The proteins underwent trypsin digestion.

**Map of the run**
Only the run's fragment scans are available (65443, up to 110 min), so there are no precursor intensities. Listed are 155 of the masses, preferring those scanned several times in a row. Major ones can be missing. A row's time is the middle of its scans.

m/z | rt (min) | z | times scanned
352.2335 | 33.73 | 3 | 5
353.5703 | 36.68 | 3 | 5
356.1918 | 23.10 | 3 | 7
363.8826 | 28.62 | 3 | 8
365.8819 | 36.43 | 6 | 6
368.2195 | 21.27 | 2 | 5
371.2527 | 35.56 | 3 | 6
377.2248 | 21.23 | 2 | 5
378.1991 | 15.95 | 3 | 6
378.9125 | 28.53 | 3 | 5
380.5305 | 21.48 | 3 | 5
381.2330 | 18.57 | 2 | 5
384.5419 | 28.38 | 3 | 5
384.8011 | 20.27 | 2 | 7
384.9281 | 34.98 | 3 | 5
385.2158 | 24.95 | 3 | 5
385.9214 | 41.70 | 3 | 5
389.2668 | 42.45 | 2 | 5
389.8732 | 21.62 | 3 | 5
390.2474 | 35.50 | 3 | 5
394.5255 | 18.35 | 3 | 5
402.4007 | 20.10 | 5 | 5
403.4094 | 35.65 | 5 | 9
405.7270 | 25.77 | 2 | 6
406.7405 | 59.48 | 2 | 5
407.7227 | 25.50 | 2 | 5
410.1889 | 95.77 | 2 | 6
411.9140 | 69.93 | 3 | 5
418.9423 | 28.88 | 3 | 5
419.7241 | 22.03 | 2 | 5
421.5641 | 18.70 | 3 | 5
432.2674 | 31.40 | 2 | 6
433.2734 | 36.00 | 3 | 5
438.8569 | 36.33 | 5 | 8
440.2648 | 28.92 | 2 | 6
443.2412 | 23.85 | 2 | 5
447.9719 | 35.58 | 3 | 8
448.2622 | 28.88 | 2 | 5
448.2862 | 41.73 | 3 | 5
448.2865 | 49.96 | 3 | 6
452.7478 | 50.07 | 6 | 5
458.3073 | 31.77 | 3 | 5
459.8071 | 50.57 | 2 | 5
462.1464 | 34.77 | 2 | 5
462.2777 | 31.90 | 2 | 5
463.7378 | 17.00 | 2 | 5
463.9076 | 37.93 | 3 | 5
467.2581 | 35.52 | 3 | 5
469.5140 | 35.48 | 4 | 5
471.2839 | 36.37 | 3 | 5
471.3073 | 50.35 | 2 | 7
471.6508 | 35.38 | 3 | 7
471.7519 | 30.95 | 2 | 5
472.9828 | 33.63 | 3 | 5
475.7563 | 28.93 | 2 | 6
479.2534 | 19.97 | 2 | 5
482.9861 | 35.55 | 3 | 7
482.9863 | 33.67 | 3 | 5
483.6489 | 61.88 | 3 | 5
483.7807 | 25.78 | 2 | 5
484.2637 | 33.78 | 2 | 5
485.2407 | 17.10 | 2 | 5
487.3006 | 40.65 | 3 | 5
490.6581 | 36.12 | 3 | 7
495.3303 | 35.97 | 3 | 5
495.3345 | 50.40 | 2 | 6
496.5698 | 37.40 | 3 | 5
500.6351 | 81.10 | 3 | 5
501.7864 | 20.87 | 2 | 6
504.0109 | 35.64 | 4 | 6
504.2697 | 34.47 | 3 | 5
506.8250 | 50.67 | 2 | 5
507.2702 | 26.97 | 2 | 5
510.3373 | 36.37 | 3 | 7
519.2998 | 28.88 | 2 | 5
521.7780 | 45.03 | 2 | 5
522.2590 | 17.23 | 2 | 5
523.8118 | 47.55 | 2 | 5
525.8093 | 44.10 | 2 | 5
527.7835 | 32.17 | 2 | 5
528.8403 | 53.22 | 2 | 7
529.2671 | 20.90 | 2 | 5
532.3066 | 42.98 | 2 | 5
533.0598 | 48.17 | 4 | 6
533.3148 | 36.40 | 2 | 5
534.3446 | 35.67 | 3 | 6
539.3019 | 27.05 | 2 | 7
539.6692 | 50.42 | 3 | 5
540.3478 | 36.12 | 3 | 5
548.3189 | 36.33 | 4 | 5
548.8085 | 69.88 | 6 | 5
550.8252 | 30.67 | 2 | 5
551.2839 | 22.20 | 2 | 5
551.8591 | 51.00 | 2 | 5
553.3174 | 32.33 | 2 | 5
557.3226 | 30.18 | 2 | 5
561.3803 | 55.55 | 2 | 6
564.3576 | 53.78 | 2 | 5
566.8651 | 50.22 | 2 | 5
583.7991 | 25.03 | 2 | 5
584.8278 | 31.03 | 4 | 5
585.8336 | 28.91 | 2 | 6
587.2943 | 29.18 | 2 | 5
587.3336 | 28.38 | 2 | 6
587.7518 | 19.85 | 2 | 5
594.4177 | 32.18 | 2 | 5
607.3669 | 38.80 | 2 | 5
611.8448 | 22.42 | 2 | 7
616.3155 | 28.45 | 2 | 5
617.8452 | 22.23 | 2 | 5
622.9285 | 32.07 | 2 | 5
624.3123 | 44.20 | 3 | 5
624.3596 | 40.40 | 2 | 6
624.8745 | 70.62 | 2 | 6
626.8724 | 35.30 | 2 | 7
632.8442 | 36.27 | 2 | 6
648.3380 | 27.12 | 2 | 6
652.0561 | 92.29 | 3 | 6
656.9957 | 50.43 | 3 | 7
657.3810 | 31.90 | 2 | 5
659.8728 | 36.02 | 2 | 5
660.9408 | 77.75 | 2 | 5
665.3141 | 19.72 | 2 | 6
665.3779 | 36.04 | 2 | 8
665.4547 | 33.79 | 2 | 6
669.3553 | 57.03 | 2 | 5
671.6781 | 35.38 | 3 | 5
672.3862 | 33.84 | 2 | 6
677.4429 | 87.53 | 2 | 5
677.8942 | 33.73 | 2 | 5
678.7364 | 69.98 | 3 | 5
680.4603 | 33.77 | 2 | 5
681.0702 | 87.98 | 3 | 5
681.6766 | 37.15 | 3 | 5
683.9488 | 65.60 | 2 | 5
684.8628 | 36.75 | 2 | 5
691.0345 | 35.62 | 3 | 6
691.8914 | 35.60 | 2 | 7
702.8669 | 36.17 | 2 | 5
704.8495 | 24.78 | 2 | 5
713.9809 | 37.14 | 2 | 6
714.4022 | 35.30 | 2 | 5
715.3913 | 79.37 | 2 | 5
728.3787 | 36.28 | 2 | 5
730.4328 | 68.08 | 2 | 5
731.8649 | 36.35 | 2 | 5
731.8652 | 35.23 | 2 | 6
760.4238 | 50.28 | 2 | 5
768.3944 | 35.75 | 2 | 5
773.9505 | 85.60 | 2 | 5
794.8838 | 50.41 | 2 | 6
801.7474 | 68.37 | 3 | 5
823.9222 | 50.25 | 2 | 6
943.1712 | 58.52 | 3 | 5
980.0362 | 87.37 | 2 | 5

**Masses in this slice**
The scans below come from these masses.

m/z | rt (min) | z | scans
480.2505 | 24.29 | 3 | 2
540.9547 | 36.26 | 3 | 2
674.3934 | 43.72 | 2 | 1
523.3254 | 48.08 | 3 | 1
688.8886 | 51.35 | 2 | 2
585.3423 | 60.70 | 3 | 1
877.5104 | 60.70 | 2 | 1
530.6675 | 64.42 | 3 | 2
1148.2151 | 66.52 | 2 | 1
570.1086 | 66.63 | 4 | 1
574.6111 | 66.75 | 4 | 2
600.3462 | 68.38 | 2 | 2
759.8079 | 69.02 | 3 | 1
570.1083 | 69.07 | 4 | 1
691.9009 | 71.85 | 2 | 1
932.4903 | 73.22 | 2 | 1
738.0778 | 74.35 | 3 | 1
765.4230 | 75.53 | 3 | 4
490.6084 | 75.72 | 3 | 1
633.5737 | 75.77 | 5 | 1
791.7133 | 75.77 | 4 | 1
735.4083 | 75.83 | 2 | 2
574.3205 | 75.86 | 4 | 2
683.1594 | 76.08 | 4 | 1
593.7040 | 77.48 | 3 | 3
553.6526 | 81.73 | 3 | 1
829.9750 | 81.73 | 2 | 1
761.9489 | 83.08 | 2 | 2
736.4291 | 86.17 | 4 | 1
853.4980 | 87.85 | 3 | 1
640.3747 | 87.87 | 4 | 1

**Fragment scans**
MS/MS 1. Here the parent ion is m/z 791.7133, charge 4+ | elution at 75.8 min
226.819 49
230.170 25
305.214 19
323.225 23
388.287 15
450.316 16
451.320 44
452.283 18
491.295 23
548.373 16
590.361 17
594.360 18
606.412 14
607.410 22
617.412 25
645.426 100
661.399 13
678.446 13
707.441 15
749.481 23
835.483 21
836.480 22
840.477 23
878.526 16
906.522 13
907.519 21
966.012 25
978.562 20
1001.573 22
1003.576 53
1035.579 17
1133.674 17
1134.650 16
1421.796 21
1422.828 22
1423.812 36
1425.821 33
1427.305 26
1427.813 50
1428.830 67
Best hit: [TMTpro]-WVAMGEEYK[TMTpro]LDGVK[TMTpro]PPK[TMTpro] [0.90]
Identified fragments:
ion	m/z
tag ion	305.214
y1	451.320
b1	491.295
y2	548.373
b2	590.361
y6^2	617.412
y3	645.426
b3	661.399
b14^3	840.477
b11^2	966.012

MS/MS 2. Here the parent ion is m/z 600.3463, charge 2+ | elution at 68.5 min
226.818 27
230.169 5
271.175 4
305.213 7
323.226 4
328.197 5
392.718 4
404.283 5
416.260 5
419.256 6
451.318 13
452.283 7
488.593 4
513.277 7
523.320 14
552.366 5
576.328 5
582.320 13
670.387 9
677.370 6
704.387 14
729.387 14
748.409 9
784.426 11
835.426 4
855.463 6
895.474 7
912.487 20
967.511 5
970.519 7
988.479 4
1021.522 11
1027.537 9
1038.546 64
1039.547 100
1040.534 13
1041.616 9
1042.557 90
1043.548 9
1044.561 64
Best hit: [TMTpro]-FAFNAGIR [0.99]
Identified fragments:
ion	m/z
y2-17	271.175
tag ion	305.213
y3-17	328.197
y4	416.260
b1	452.283
y5-17	513.277
b2	523.320
b3	670.387
y6	677.370
y7	748.409
b4	784.426
b5	855.463
b6	912.487

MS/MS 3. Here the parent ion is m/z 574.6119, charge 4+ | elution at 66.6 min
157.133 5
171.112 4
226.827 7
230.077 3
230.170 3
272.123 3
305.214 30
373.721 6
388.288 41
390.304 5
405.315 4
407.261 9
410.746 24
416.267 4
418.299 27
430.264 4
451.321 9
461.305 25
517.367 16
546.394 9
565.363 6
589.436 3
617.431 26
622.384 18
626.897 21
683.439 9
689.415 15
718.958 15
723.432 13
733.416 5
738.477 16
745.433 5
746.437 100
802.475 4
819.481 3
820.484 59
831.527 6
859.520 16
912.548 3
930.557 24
Best hit: [TMTpro]-IVGDGIAIK[TMTpro]PTGNK[TMTpro] [0.99]
Identified fragments:
ion	m/z
internal GI	171.112
internal GDG	230.077
internal VGD	272.123
tag ion	305.214
a1	390.304
y5^2	410.746
b1	418.299
y1	451.321
b2	517.367
a3	546.394
y2	565.363
internal AIK[TMTpro]	617.431
y3	622.384
y6^2	626.897
y7^2	683.439
b4	689.415
y8^2	718.958
y4	723.432
b9^2	738.477
b5	746.437
y5-18	802.475
y5	820.484
a6	831.527
b6	859.520
b7-18	912.548
b7	930.557

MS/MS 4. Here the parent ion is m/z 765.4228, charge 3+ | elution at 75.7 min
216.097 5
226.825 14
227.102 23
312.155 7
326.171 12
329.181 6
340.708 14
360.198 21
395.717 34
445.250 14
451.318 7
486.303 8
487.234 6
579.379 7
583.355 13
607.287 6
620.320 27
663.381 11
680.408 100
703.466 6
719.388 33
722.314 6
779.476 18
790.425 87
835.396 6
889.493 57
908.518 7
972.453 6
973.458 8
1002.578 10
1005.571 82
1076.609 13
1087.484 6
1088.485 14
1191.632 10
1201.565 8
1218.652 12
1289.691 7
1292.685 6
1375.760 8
Best hit: [TMTpro]-GEEVAVLTDAPEVPPPITR [0.99]
Identified fragments:
ion	m/z
internal PE	227.102
internal PEV	326.171
y6^2	340.708
y4	486.303
y5	583.355
b3	620.320
y6-17	663.381
y6	680.408
b4	719.388
y7	779.476
b5	790.425
b6	889.493
y8	908.518
b7	1002.578
y9	1005.571
y10	1076.609
y11	1191.632
b9	1218.652
b10	1289.691
y12	1292.685

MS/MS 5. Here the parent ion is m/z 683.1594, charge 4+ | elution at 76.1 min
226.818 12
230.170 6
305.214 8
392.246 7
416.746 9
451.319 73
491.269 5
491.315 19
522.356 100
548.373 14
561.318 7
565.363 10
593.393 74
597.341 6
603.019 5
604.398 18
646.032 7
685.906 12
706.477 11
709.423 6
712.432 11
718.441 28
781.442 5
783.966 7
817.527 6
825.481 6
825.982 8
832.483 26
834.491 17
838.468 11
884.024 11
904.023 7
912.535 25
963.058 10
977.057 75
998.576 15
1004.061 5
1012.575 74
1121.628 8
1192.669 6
Best hit: [TMTpro]-SVLNNPSVVRPVTVGEALAAK[TMTpro] [0.99]
Identified fragments:
ion	m/z
tag ion	305.214
b1	392.246
y1	451.319
b2	491.315
y2	522.356
y3	593.393
b3	604.398
b10^2	685.906
y4	706.477
b4	718.441
b12^2	783.966
b13-18^2	825.481
b13-17^2	825.982
b5	832.483
b13^2	834.491
b14^2	884.024
b15-17^2	904.023
b15^2	912.535
b16^2	977.057
b17-17^2	1004.061
b17^2	1012.575

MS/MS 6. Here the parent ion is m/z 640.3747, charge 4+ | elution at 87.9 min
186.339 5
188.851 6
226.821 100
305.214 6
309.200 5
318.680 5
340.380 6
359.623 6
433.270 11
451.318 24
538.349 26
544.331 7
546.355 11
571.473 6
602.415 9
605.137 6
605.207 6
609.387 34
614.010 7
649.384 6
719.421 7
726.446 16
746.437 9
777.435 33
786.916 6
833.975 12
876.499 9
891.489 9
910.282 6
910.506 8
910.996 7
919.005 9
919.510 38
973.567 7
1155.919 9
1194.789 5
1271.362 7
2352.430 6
Best hit: [TMTpro]-QLAEQVLTHLDLNGIASK[TMTpro] [0.99]
Identified fragments:
ion	m/z
tag ion	305.214
b1	433.270
y1	451.318
y2	538.349
b2	546.355
y3	609.387
b10^2	719.421
b4	746.437
y6-17	876.499
b14^2	919.005
b6	973.567

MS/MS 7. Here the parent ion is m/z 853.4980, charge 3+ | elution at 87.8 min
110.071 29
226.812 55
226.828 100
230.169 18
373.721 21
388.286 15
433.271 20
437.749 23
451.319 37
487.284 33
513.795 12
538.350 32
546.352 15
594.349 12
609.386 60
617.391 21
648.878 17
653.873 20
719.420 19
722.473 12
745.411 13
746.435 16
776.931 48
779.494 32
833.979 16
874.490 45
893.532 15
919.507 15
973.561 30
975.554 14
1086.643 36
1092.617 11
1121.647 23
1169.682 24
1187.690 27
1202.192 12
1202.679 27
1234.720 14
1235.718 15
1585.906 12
Same neutral mass as scan 6, in a different charge state and at about the same time. The peaks in common include scan 6's b1, b2, b4, b6, b10^2, y1, y2 and y3.
Best hit: [TMTpro]-QLAEQVLTHLDLNGIASK[TMTpro] [0.99]
Identified fragments:
ion	m/z
imm(H)	110.071
b1	433.271
y1	451.319
y2	538.350
b2	546.352
y3	609.386
b3	617.391
b9-18^2	653.873
b10^2	719.420
y4	722.473
b4	746.435
b11^2	776.931
y5	779.494
y13-18^2	833.979
b5	874.490
y6	893.532
b6	973.561
b15^2	975.554
b7	1086.643
y8	1121.647
b8-18	1169.682
b8	1187.690
y9	1234.720
y9 isotope	1235.718
y12	1585.906

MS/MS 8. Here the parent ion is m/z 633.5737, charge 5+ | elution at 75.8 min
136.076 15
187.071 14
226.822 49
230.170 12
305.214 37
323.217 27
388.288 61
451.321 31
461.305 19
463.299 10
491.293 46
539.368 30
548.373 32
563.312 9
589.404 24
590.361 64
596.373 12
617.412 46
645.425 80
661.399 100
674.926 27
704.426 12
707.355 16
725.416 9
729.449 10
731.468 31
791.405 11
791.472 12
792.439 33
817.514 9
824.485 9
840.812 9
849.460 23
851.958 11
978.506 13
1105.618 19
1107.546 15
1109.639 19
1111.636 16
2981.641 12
The same neutral mass as scan 1, in a different charge state and at about the same time. Recurring here: scan 1's b1, b2, b3, y1, y2, y3 and y6^2.
Best hit: [TMTpro]-WVAMGEEYK[TMTpro]LDGVK[TMTpro]PPK[TMTpro] [0.99]
Identified fragments:
ion	m/z
imm(Y)	136.076
internal GE	187.071
tag ion	305.214
y3^2	323.217
y1	451.321
a1	463.299
b1	491.293
y4^2	539.368
y2	548.373
b2	590.361
internal YK[TMTpro]	596.373
y6^2	617.412
y3	645.425
b3	661.399
y7^2	674.926
internal DGVK[TMTpro]	704.426
internal EYK[TMTpro]	725.416
y11^3	729.449
y8^2	731.468
y13^3	791.472
b4	792.439
internal YK[TMTpro]LD	824.485
b5	849.460
b9^2	851.958
b6	978.506
b7	1107.546

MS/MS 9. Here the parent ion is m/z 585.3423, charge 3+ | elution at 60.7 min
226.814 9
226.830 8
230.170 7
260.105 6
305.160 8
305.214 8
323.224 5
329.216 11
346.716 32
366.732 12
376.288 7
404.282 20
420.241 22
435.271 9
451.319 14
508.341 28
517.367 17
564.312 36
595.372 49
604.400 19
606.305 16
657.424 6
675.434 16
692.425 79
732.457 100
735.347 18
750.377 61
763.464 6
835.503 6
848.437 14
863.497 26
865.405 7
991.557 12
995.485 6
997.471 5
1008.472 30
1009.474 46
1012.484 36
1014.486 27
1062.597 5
Best hit: [TMTpro]-VLSAGMQAPSGK[TMTpro] [0.99]
Identified fragments:
ion	m/z
internal MQ	260.105
tag ion	305.214
y4^2	346.716
a1	376.288
b1	404.282
y1	451.319
y2	508.341
b2	517.367
y3	595.372
b3	604.400
b4-18	657.424
b4	675.434
y4	692.425
b5	732.457
y5	763.464
a6	835.503
b6	863.497
b7	991.557
b8	1062.597

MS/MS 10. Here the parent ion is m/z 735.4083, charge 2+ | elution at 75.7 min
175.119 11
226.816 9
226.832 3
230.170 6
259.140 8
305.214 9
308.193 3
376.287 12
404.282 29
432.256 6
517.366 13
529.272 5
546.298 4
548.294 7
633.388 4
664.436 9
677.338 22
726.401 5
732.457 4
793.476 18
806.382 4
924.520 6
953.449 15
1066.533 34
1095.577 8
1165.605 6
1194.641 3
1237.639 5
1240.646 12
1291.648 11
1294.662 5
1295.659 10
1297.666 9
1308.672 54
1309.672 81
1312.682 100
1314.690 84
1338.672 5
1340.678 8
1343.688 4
Best hit: [TMTpro]-VLFEMNGVTR [0.99]
Identified fragments:
ion	m/z
y1	175.119
y2-17	259.140
tag ion	305.214
a1	376.287
b1	404.282
y4	432.256
b2	517.366
y5-17	529.272
y5	546.298
b3	664.436
y6	677.338
p-18^2	726.401
b4	793.476
y7	806.382
b5	924.520
y8	953.449
y9	1066.533
b7	1095.577
b8	1194.641

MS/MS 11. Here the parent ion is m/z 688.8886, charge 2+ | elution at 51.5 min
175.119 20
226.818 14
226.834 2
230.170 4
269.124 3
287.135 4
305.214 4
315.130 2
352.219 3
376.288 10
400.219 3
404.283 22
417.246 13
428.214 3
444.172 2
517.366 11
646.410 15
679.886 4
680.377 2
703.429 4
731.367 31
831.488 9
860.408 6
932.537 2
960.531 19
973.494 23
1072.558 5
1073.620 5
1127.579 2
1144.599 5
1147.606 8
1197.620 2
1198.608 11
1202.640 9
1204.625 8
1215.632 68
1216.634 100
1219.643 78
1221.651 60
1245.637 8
Best hit: [TMTpro]-VLEGQEIER [0.99]
Identified fragments:
ion	m/z
y1	175.119
y2-17	287.135
tag ion	305.214
internal EGQ	315.130
a1	376.288
y3-17	400.219
b1	404.283
y3	417.246
internal LEGQ	428.214
internal EGQE	444.172
b2	517.366
b3	646.410
p-18^2	679.886
p-17^2	680.377
b4	703.429
y6	731.367
b5	831.488
y7	860.408
a6	932.537
b6	960.531
y8	973.494
b7	1073.620

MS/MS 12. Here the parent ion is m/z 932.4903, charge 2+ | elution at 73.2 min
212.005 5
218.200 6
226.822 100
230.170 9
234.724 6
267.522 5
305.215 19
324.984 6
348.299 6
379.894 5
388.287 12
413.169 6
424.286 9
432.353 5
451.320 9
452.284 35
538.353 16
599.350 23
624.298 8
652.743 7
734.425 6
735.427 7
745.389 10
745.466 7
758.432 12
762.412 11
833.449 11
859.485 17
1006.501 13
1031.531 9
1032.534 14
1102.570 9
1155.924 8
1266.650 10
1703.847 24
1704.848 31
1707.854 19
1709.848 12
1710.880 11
Best hit: [TMTpro]-FFYAGDTGYSK[TMTpro] [0.99]
Identified fragments:
ion	m/z
tag ion	305.215
a1	424.286
y1	451.320
b1	452.284
y2	538.353
b2	599.350
a3	734.425
y4	758.432
b3	762.412
b4	833.449
y5	859.485
y7	1031.531
y8	1102.570

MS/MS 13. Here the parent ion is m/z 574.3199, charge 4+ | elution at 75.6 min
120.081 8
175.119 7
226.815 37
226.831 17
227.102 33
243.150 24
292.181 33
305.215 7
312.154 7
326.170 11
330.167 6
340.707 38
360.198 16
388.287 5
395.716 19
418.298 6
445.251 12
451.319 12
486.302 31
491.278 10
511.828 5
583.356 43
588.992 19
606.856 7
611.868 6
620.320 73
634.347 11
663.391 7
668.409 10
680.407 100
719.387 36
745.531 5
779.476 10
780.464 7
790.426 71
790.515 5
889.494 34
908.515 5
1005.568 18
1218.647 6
Same neutral mass as scan 4, in a different charge state and at about the same time. Recurring here: that scan's b9, y4, y5, y6, y6^2, y7, y8 and y9.
Best hit: [TMTpro]-GEEVAVLTDAPEVPPPITR [0.99]
Identified fragments:
ion	m/z
y1	175.119
internal PE	227.102
y5^2	292.181
tag ion	305.215
internal LTD-18	312.154
internal PEV	326.170
internal LTD	330.167
y6^2	340.707
y4	486.302
b2	491.278
y5	583.356
b3	620.320
y6	680.407
b4	719.387
y7	779.476
b5	790.426
b6	889.494
y8	908.515
y9	1005.568
b9	1218.647

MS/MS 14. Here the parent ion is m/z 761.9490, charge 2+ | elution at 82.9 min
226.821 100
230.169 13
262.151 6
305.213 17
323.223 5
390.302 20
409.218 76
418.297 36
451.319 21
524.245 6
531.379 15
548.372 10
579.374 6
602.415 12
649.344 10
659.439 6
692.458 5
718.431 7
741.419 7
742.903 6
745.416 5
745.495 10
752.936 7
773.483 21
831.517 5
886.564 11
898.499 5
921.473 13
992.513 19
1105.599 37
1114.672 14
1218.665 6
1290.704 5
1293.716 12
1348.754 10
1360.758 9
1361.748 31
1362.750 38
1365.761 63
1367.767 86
Best hit: [TMTpro]-IIAGNIIN[Deamidated]FSR [0.99]
Identified fragments:
ion	m/z
y2	262.151
tag ion	305.213
a1	390.302
y3	409.218
b1	418.297
y4	524.245
b2	531.379
b3	602.415
b4	659.439
p-18^2	752.936
b5	773.483
b6	886.564
y8	921.473
y9	992.513
y10	1105.599
b8	1114.672

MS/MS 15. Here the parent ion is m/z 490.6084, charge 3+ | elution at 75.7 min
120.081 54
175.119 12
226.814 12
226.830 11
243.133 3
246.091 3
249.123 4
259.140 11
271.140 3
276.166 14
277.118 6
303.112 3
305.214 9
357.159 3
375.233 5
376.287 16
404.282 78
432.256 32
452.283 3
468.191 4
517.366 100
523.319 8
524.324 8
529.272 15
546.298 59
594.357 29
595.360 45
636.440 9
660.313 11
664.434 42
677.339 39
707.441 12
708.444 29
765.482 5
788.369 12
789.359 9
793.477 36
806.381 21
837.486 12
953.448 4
The same neutral mass as scan 10, at another charge and at about the same time. Shared peaks include that scan's b3, b4, y1, y4, y5, y6, y7 and y8.
Best hit: [TMTpro]-VLFEMNGVTR [0.99]
Identified fragments:
ion	m/z
imm(F)	120.081
y1	175.119
internal MN	246.091
internal FE-28	249.123
y2-17	259.140
internal NGV	271.140
y2	276.166
internal FE	277.118
internal MNG	303.112
tag ion	305.214
y3	375.233
a1	376.287
b1	404.282
y4	432.256
b2	517.366
y5-17	529.272
y5	546.298
a3	636.440
y6-17	660.313
b3	664.434
y6	677.339
a4	765.482
y7-18	788.369
y7-17	789.359
b4	793.477
y7	806.381
y8	953.448

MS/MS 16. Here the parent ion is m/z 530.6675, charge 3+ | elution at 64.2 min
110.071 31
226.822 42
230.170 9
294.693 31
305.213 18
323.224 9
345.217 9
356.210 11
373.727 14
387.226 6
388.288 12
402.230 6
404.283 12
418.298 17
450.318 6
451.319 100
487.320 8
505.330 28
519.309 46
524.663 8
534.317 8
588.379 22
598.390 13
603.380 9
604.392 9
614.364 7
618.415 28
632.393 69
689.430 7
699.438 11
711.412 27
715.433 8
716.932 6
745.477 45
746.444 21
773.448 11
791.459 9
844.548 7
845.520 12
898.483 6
Best hit: [TMTpro]-VDLIVGTHK[TMTpro] [0.75] or [TMTpro]-VDIIVGTHK[TMTpro] [0.25]
Leucine and isoleucine cannot be told apart here.
Identified fragments, assuming the first:
ion	m/z
imm(H)	110.071
y2^2	294.693
tag ion	305.213
y3^2	345.217
y4^2	373.727
b1	404.283
y1	451.319
b2	519.309
p-18^3	524.663
y2	588.379
a3	604.392
b3	632.393
y3	689.430
b4	745.477
y4	746.444
b5	844.548
y5	845.520

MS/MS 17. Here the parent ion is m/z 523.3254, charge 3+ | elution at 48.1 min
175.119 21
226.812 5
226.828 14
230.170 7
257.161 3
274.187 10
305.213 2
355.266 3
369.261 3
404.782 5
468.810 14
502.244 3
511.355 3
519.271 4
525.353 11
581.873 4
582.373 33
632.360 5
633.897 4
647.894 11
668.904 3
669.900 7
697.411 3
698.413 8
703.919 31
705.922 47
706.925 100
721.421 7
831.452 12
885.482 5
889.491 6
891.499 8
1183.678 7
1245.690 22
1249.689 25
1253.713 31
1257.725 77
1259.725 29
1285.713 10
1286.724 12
Best hit: [TMTpro]-K[TMTpro]AQLNMVR [0.99]
Identified fragments:
ion	m/z
y1	175.119
y2-17	257.161
y2	274.187
tag ion	305.213
b1^2	369.261
b2^2	404.782
b3^2	468.810
y4-17	502.244
y4	519.271
b4^2	525.353
b5^2	582.373
y5	632.360
b6^2	647.894
y7	831.452

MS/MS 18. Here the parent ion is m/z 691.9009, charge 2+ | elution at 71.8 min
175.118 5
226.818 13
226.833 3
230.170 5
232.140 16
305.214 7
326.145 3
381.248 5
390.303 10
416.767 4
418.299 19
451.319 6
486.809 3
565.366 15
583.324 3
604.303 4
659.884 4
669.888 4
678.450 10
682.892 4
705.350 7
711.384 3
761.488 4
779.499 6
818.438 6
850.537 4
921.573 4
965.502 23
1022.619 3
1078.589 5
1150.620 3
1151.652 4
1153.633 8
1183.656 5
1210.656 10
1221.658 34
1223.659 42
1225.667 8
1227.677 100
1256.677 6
Best hit: [TMTpro]-LFITAATEGR [0.99]
Identified fragments:
ion	m/z
y1	175.118
y2	232.140
tag ion	305.214
a1	390.303
b1	418.299
b2	565.366
y6	604.303
b3	678.450
p-18^2	682.892
y7	705.350
b4-18	761.488
b4	779.499
y8	818.438
b5	850.537
b6	921.573
y9	965.502
b7	1022.619
b8	1151.652

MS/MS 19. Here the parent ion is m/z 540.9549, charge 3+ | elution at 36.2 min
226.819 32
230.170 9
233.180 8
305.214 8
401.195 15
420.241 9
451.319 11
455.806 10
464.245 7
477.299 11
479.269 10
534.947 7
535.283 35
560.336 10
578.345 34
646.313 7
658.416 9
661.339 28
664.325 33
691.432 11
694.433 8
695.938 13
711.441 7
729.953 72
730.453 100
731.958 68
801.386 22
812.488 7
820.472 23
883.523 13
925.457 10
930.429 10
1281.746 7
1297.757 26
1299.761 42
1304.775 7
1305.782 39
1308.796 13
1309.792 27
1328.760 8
Best hit: [TMTpro]-TATIEHEATTSR [0.50] or [TMTpro]-TATLEHEATTSR [0.50]
Leucine and isoleucine cannot be told apart here.
Identified fragments, assuming the first:
ion	m/z
tag ion	305.214
y7^2	401.195
y4	464.245
b2	477.299
b6^2	479.269
p-18^3	534.947
y5	535.283
b3-18	560.336
b3	578.345
y6-18	646.313
y6	664.325
b4	691.432
y7	801.386
b5	820.472
y8	930.429

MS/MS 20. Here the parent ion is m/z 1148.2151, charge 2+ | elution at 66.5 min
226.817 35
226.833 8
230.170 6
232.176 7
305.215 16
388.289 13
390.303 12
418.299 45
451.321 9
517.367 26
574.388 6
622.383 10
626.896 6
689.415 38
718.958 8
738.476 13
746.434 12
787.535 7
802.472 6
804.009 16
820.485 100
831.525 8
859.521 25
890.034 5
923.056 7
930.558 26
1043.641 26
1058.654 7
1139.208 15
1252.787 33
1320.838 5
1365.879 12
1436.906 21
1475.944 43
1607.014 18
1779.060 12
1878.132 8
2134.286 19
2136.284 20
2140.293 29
Same neutral mass as scan 3, at another charge and at about the same time. The peaks in common include that scan's b5, b6, b7, b9^2, y1, y3, y5 and y8^2.
Best hit: [TMTpro]-IVGDGIAIK[TMTpro]PTGNK[TMTpro] [0.99]
Identified fragments:
ion	m/z
tag ion	305.215
a1	390.303
b1	418.299
y1	451.321
b2	517.367
b3	574.388
y3	622.383
b4	689.415
y8^2	718.958
b9^2	738.476
b5	746.434
y5-18	802.472
y10^2	804.009
y5	820.485
a6	831.525
b6	859.521
y12^2	890.034
b13^2	923.056
b7	930.558
b8	1043.641
p-18^2	1139.208
y6	1252.787
y7	1365.879
y8	1436.906
b9	1475.944
y10	1607.014
y12	1779.060
y13	1878.132

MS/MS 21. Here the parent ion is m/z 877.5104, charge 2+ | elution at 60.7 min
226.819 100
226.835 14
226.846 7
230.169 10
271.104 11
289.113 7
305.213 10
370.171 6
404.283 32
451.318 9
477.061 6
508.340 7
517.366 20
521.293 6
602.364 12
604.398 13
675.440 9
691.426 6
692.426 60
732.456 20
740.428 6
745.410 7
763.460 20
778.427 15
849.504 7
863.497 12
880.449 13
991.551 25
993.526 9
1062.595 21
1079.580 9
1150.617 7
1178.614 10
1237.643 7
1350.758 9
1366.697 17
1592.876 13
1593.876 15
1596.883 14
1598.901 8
Same neutral mass as scan 9, in a different charge state and at about the same time. Recurring here: scan 9's b5, b6, b7, b8, y1, y2, y4 and y5.
Best hit: [TMTpro]-VLSAGMQAPSGK[TMTpro] [0.99]
Identified fragments:
ion	m/z
tag ion	305.213
b1	404.283
y1	451.318
y2	508.340
b2	517.366
b3	604.398
b4	675.440
y4	692.426
b5	732.456
y5	763.460
b6	863.497
b7	991.551
b8	1062.595
y8	1079.580
y9	1150.617
y10	1237.643

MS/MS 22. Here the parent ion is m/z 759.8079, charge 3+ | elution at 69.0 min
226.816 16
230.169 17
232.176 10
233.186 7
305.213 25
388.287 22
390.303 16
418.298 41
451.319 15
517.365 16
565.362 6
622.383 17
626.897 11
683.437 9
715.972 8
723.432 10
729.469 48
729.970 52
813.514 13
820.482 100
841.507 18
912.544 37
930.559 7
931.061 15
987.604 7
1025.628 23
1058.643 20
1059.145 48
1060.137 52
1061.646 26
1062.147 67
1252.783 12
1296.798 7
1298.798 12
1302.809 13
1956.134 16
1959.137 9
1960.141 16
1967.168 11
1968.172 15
Compared with scan 20, this peptide measures about 18.01 Da lighter. Recurring here: scan 20's b1, b2, y1, y3, y5 and y6. Moved by the same mass, divided by the ion's charge: scan 20's b6 to 841.507, b7 to 912.544, b8 to 1025.628, b9^2 to 729.469.
Best hit: [TMTpro]-IVGD[Dehydrated]GIAIK[TMTpro]PTGNK[TMTpro] [0.85]
Identified fragments:
ion	m/z
tag ion	305.213
a1	390.303
b1	418.298
y1	451.319
b2	517.365
y2	565.362
y3	622.383
y6^2	626.897
y7^2	683.437
y4	723.432
b9^2	729.469
b9^2 isotope	729.970
a6	813.514
y5	820.482
b6	841.507
b7	912.544
y13^2	930.559
y13^2 isotope	931.061
b8	1025.628
y6	1252.783

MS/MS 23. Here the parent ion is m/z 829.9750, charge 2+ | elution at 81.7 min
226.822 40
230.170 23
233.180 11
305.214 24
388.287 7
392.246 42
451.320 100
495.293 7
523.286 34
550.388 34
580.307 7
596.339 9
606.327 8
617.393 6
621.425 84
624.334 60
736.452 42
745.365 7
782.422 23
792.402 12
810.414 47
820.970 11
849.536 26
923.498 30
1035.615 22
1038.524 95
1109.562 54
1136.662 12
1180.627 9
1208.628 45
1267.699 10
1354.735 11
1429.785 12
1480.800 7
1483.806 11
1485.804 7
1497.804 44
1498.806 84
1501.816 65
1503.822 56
Best hit: [TMTpro]-SMTWLDAVK[TMTpro] [0.99]
Identified fragments:
ion	m/z
tag ion	305.214
b1	392.246
y1	451.320
a2	495.293
b2	523.286
y2	550.388
a3	596.339
b3-18	606.327
y3	621.425
b3	624.334
y4	736.452
a4	782.422
b4-18	792.402
b4	810.414
p-18^2	820.970
y5	849.536
b5	923.498
y6	1035.615
b6	1038.524
b7	1109.562
y7	1136.662
a8	1180.627
b8	1208.628
y8	1267.699

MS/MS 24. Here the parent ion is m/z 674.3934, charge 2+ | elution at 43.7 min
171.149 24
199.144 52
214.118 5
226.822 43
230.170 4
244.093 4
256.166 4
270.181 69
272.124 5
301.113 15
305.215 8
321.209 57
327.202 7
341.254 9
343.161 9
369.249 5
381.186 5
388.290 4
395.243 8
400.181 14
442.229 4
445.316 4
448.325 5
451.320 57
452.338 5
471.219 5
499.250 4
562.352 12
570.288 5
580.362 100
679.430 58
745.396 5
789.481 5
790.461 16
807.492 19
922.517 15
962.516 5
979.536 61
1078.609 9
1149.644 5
Best hit: VVAVGDQVEK[TMTpro] [0.99]
Identified fragments:
ion	m/z
a2	171.149
b2	199.144
internal DQ	244.093
b3	270.181
internal VGD	272.124
internal GDQ	301.113
tag ion	305.215
internal VAVG	327.202
a4	341.254
internal DQV	343.161
b4	369.249
internal VGDQ	400.181
y1	451.320
y2-18	562.352
y2	580.362
y3	679.430
y4-18	789.481
y4-17	790.461
y4	807.492
y5	922.517
y6-17	962.516
y6	979.536
y7	1078.609
y8	1149.644

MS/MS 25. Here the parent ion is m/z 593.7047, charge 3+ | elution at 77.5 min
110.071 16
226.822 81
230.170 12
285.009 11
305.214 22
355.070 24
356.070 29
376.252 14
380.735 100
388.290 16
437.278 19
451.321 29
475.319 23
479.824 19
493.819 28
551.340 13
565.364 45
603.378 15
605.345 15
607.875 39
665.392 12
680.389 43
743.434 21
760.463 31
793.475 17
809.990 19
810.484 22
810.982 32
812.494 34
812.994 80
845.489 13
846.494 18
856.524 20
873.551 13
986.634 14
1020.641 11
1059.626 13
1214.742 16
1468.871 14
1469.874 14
Best hit: [TMTpro]-RLADLLLDNK[TMTpro] [0.99]
Identified fragments:
ion	m/z
tag ion	305.214
b4^2	380.735
b5^2	437.278
y1	451.321
b6^2	493.819
y2	565.364
b8^2	607.875
y3	680.389
b4-17	743.434
b4	760.463
y4	793.475
b5-17	856.524
b5	873.551
b6	986.634
b8	1214.742

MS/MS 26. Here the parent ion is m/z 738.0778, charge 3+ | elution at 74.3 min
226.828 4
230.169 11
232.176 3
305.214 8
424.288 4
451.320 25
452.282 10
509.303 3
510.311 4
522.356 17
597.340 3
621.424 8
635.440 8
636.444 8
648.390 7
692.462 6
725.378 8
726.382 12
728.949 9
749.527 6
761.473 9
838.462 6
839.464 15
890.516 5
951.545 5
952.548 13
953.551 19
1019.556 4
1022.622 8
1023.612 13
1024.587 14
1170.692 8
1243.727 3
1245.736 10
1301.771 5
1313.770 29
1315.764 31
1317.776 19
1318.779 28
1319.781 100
Best hit: [TMTpro]-TEIIEESEGEVAGIK[TMTpro] [0.99]
Identified fragments:
ion	m/z
tag ion	305.214
y1	451.320
y9^2	597.340
y3	621.424
b3	648.390
y4	692.462
y11^2	726.382
b4	761.473
y13^2	839.464
b5	890.516
b6	1019.556
Probable second peptide in the scan: [TMTpro]-FGSELLAK[TMTpro] (2+), giving b2 509.303, y2 522.356, y3 635.440, b4 725.378, b5 838.462, b6 951.545

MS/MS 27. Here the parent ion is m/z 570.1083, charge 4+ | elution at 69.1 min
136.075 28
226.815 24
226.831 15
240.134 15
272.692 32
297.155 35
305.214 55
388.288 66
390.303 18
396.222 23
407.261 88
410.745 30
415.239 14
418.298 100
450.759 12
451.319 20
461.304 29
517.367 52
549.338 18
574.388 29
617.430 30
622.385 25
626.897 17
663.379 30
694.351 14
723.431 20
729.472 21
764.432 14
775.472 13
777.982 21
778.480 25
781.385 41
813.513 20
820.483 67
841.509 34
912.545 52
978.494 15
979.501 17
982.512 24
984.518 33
The same neutral mass as scan 22, at another charge and at about the same time. Shared peaks include scan 22's b6, b7, b9^2, y1, y3, y4, y5 and y6^2.
Best hit: [TMTpro]-IVGD[Dehydrated]GIAIK[TMTpro]PTGNK[TMTpro] [0.85]
Identified fragments:
ion	m/z
tag ion	305.214
a1	390.303
y5^2	410.745
b1	418.298
y1	451.319
b2	517.367
b3	574.388
internal AIK[TMTpro]	617.430
y3	622.385
y6^2	626.897
y4	723.431
b9^2	729.472
a6	813.513
y5	820.483
b6	841.509
b7	912.545

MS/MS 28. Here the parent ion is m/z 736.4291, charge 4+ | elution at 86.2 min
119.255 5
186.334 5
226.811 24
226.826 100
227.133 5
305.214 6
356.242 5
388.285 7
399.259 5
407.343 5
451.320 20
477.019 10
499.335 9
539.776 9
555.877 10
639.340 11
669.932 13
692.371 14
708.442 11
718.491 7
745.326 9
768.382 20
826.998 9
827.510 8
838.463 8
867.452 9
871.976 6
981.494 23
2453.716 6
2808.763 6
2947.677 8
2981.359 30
Best hit: [TMTpro]-GNYEVNPVLWQDLLNK[TMTpro]K[TMTpro] [0.99]
Identified fragments:
ion	m/z
tag ion	305.214
y1	451.320
y3^2	499.335
y4^2	555.877
b3	639.340
y6^2	669.932
b4	768.382
y8^2	826.998
b5	867.452
b6	981.494

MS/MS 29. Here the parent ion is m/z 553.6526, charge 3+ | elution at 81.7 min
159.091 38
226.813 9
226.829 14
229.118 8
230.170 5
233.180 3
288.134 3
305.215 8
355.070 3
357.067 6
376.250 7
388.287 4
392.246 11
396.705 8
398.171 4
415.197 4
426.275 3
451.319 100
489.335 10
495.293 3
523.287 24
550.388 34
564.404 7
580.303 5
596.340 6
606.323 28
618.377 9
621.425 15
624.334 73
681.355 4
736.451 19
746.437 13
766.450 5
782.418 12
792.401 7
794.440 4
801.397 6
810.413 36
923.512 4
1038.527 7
The same neutral mass as scan 23, at another charge and at about the same time. The peaks in common include scan 23's b2, b3, b4, b6, y1, y2, y3 and y4.
Best hit: [TMTpro]-SMTWLDAVK[TMTpro] [0.99]
Identified fragments:
ion	m/z
imm(W)	159.091
internal LD	229.118
internal TW	288.134
tag ion	305.215
b1	392.246
internal WLD	415.197
y1	451.319
a2	495.293
b2	523.287
y2	550.388
a3	596.340
b3-18	606.323
y3	621.425
b3	624.334
y4	736.451
a4	782.418
b4-18	792.401
b4	810.413
b6	1038.527

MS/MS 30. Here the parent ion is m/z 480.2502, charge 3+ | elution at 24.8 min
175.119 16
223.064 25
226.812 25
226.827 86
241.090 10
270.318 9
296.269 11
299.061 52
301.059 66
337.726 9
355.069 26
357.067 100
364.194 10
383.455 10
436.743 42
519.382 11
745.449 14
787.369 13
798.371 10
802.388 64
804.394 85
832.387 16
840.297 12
Best hit: unidentified

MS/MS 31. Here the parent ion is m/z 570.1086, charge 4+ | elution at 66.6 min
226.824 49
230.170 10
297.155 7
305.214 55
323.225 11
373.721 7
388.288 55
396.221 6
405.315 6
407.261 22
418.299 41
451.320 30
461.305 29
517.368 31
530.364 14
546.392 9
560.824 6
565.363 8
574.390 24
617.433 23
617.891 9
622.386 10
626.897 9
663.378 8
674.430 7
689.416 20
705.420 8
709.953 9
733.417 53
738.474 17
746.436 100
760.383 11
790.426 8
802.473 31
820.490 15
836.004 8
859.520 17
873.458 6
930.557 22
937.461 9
Same precursor as scan 27, but 2 min earlier. A modification may sit on another residue here, which would move the fragments between the two sites. Recurring here: scan 27's b1, b2, b3, y1 and y3.
Best hit: [TMTpro]-IVGDGIAIK[TMTpro]PT[Dehydrated]GNK[TMTpro] [0.90]
Identified fragments:
ion	m/z
tag ion	305.214
b1	418.299
y1	451.320
b2	517.368
internal K[TMTpro]P	530.364
a3	546.392
y2	565.363
b3	574.390
internal AIK[TMTpro]	617.433
y6^2	617.891
y3	622.386
y7^2	674.430
b4	689.416
y4	705.420
y8^2	709.953
b9^2	738.474
b5	746.436
y5	802.473
b6	859.520
b7	930.557

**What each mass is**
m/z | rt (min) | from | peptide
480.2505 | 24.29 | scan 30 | unknown
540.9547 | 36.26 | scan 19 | [TMTpro]-TATIEHEATTSR (I or L uncertain)
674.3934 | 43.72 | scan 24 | VVAVGDQVEK[TMTpro]
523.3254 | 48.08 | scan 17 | [TMTpro]-K[TMTpro]AQLNMVR
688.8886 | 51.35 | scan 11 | [TMTpro]-VLEGQEIER
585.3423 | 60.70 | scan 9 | [TMTpro]-VLSAGMQAPSGK[TMTpro]
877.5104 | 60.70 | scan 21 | [TMTpro]-VLSAGMQAPSGK[TMTpro]
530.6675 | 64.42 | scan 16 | [TMTpro]-VDLIVGTHK[TMTpro] (I or L uncertain)
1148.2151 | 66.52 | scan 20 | [TMTpro]-IVGDGIAIK[TMTpro]PTGNK[TMTpro]
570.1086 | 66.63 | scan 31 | [TMTpro]-IVGDGIAIK[TMTpro]PT[Dehydrated]GNK[TMTpro]
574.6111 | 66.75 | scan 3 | [TMTpro]-IVGDGIAIK[TMTpro]PTGNK[TMTpro]
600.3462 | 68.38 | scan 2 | [TMTpro]-FAFNAGIR
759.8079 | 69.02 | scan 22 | [TMTpro]-IVGD[Dehydrated]GIAIK[TMTpro]PTGNK[TMTpro]
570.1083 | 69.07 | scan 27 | [TMTpro]-IVGD[Dehydrated]GIAIK[TMTpro]PTGNK[TMTpro]
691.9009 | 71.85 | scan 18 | [TMTpro]-LFITAATEGR
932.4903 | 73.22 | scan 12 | [TMTpro]-FFYAGDTGYSK[TMTpro]
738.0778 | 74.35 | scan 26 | [TMTpro]-TEIIEESEGEVAGIK[TMTpro]
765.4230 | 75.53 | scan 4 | [TMTpro]-GEEVAVLTDAPEVPPPITR
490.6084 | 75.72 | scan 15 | [TMTpro]-VLFEMNGVTR
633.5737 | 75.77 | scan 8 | [TMTpro]-WVAMGEEYK[TMTpro]LDGVK[TMTpro]PPK[TMTpro]
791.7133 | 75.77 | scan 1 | [TMTpro]-WVAMGEEYK[TMTpro]LDGVK[TMTpro]PPK[TMTpro]
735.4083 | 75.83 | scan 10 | [TMTpro]-VLFEMNGVTR
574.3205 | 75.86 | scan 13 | [TMTpro]-GEEVAVLTDAPEVPPPITR
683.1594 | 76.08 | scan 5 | [TMTpro]-SVLNNPSVVRPVTVGEALAAK[TMTpro]
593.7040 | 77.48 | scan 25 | [TMTpro]-RLADLLLDNK[TMTpro]
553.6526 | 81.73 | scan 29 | [TMTpro]-SMTWLDAVK[TMTpro]
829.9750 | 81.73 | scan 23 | [TMTpro]-SMTWLDAVK[TMTpro]
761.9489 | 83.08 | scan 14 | [TMTpro]-IIAGNIIN[Deamidated]FSR
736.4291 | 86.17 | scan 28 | [TMTpro]-GNYEVNPVLWQDLLNK[TMTpro]K[TMTpro]
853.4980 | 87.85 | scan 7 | [TMTpro]-QLAEQVLTHLDLNGIASK[TMTpro]
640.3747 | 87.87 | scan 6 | [TMTpro]-QLAEQVLTHLDLNGIASK[TMTpro]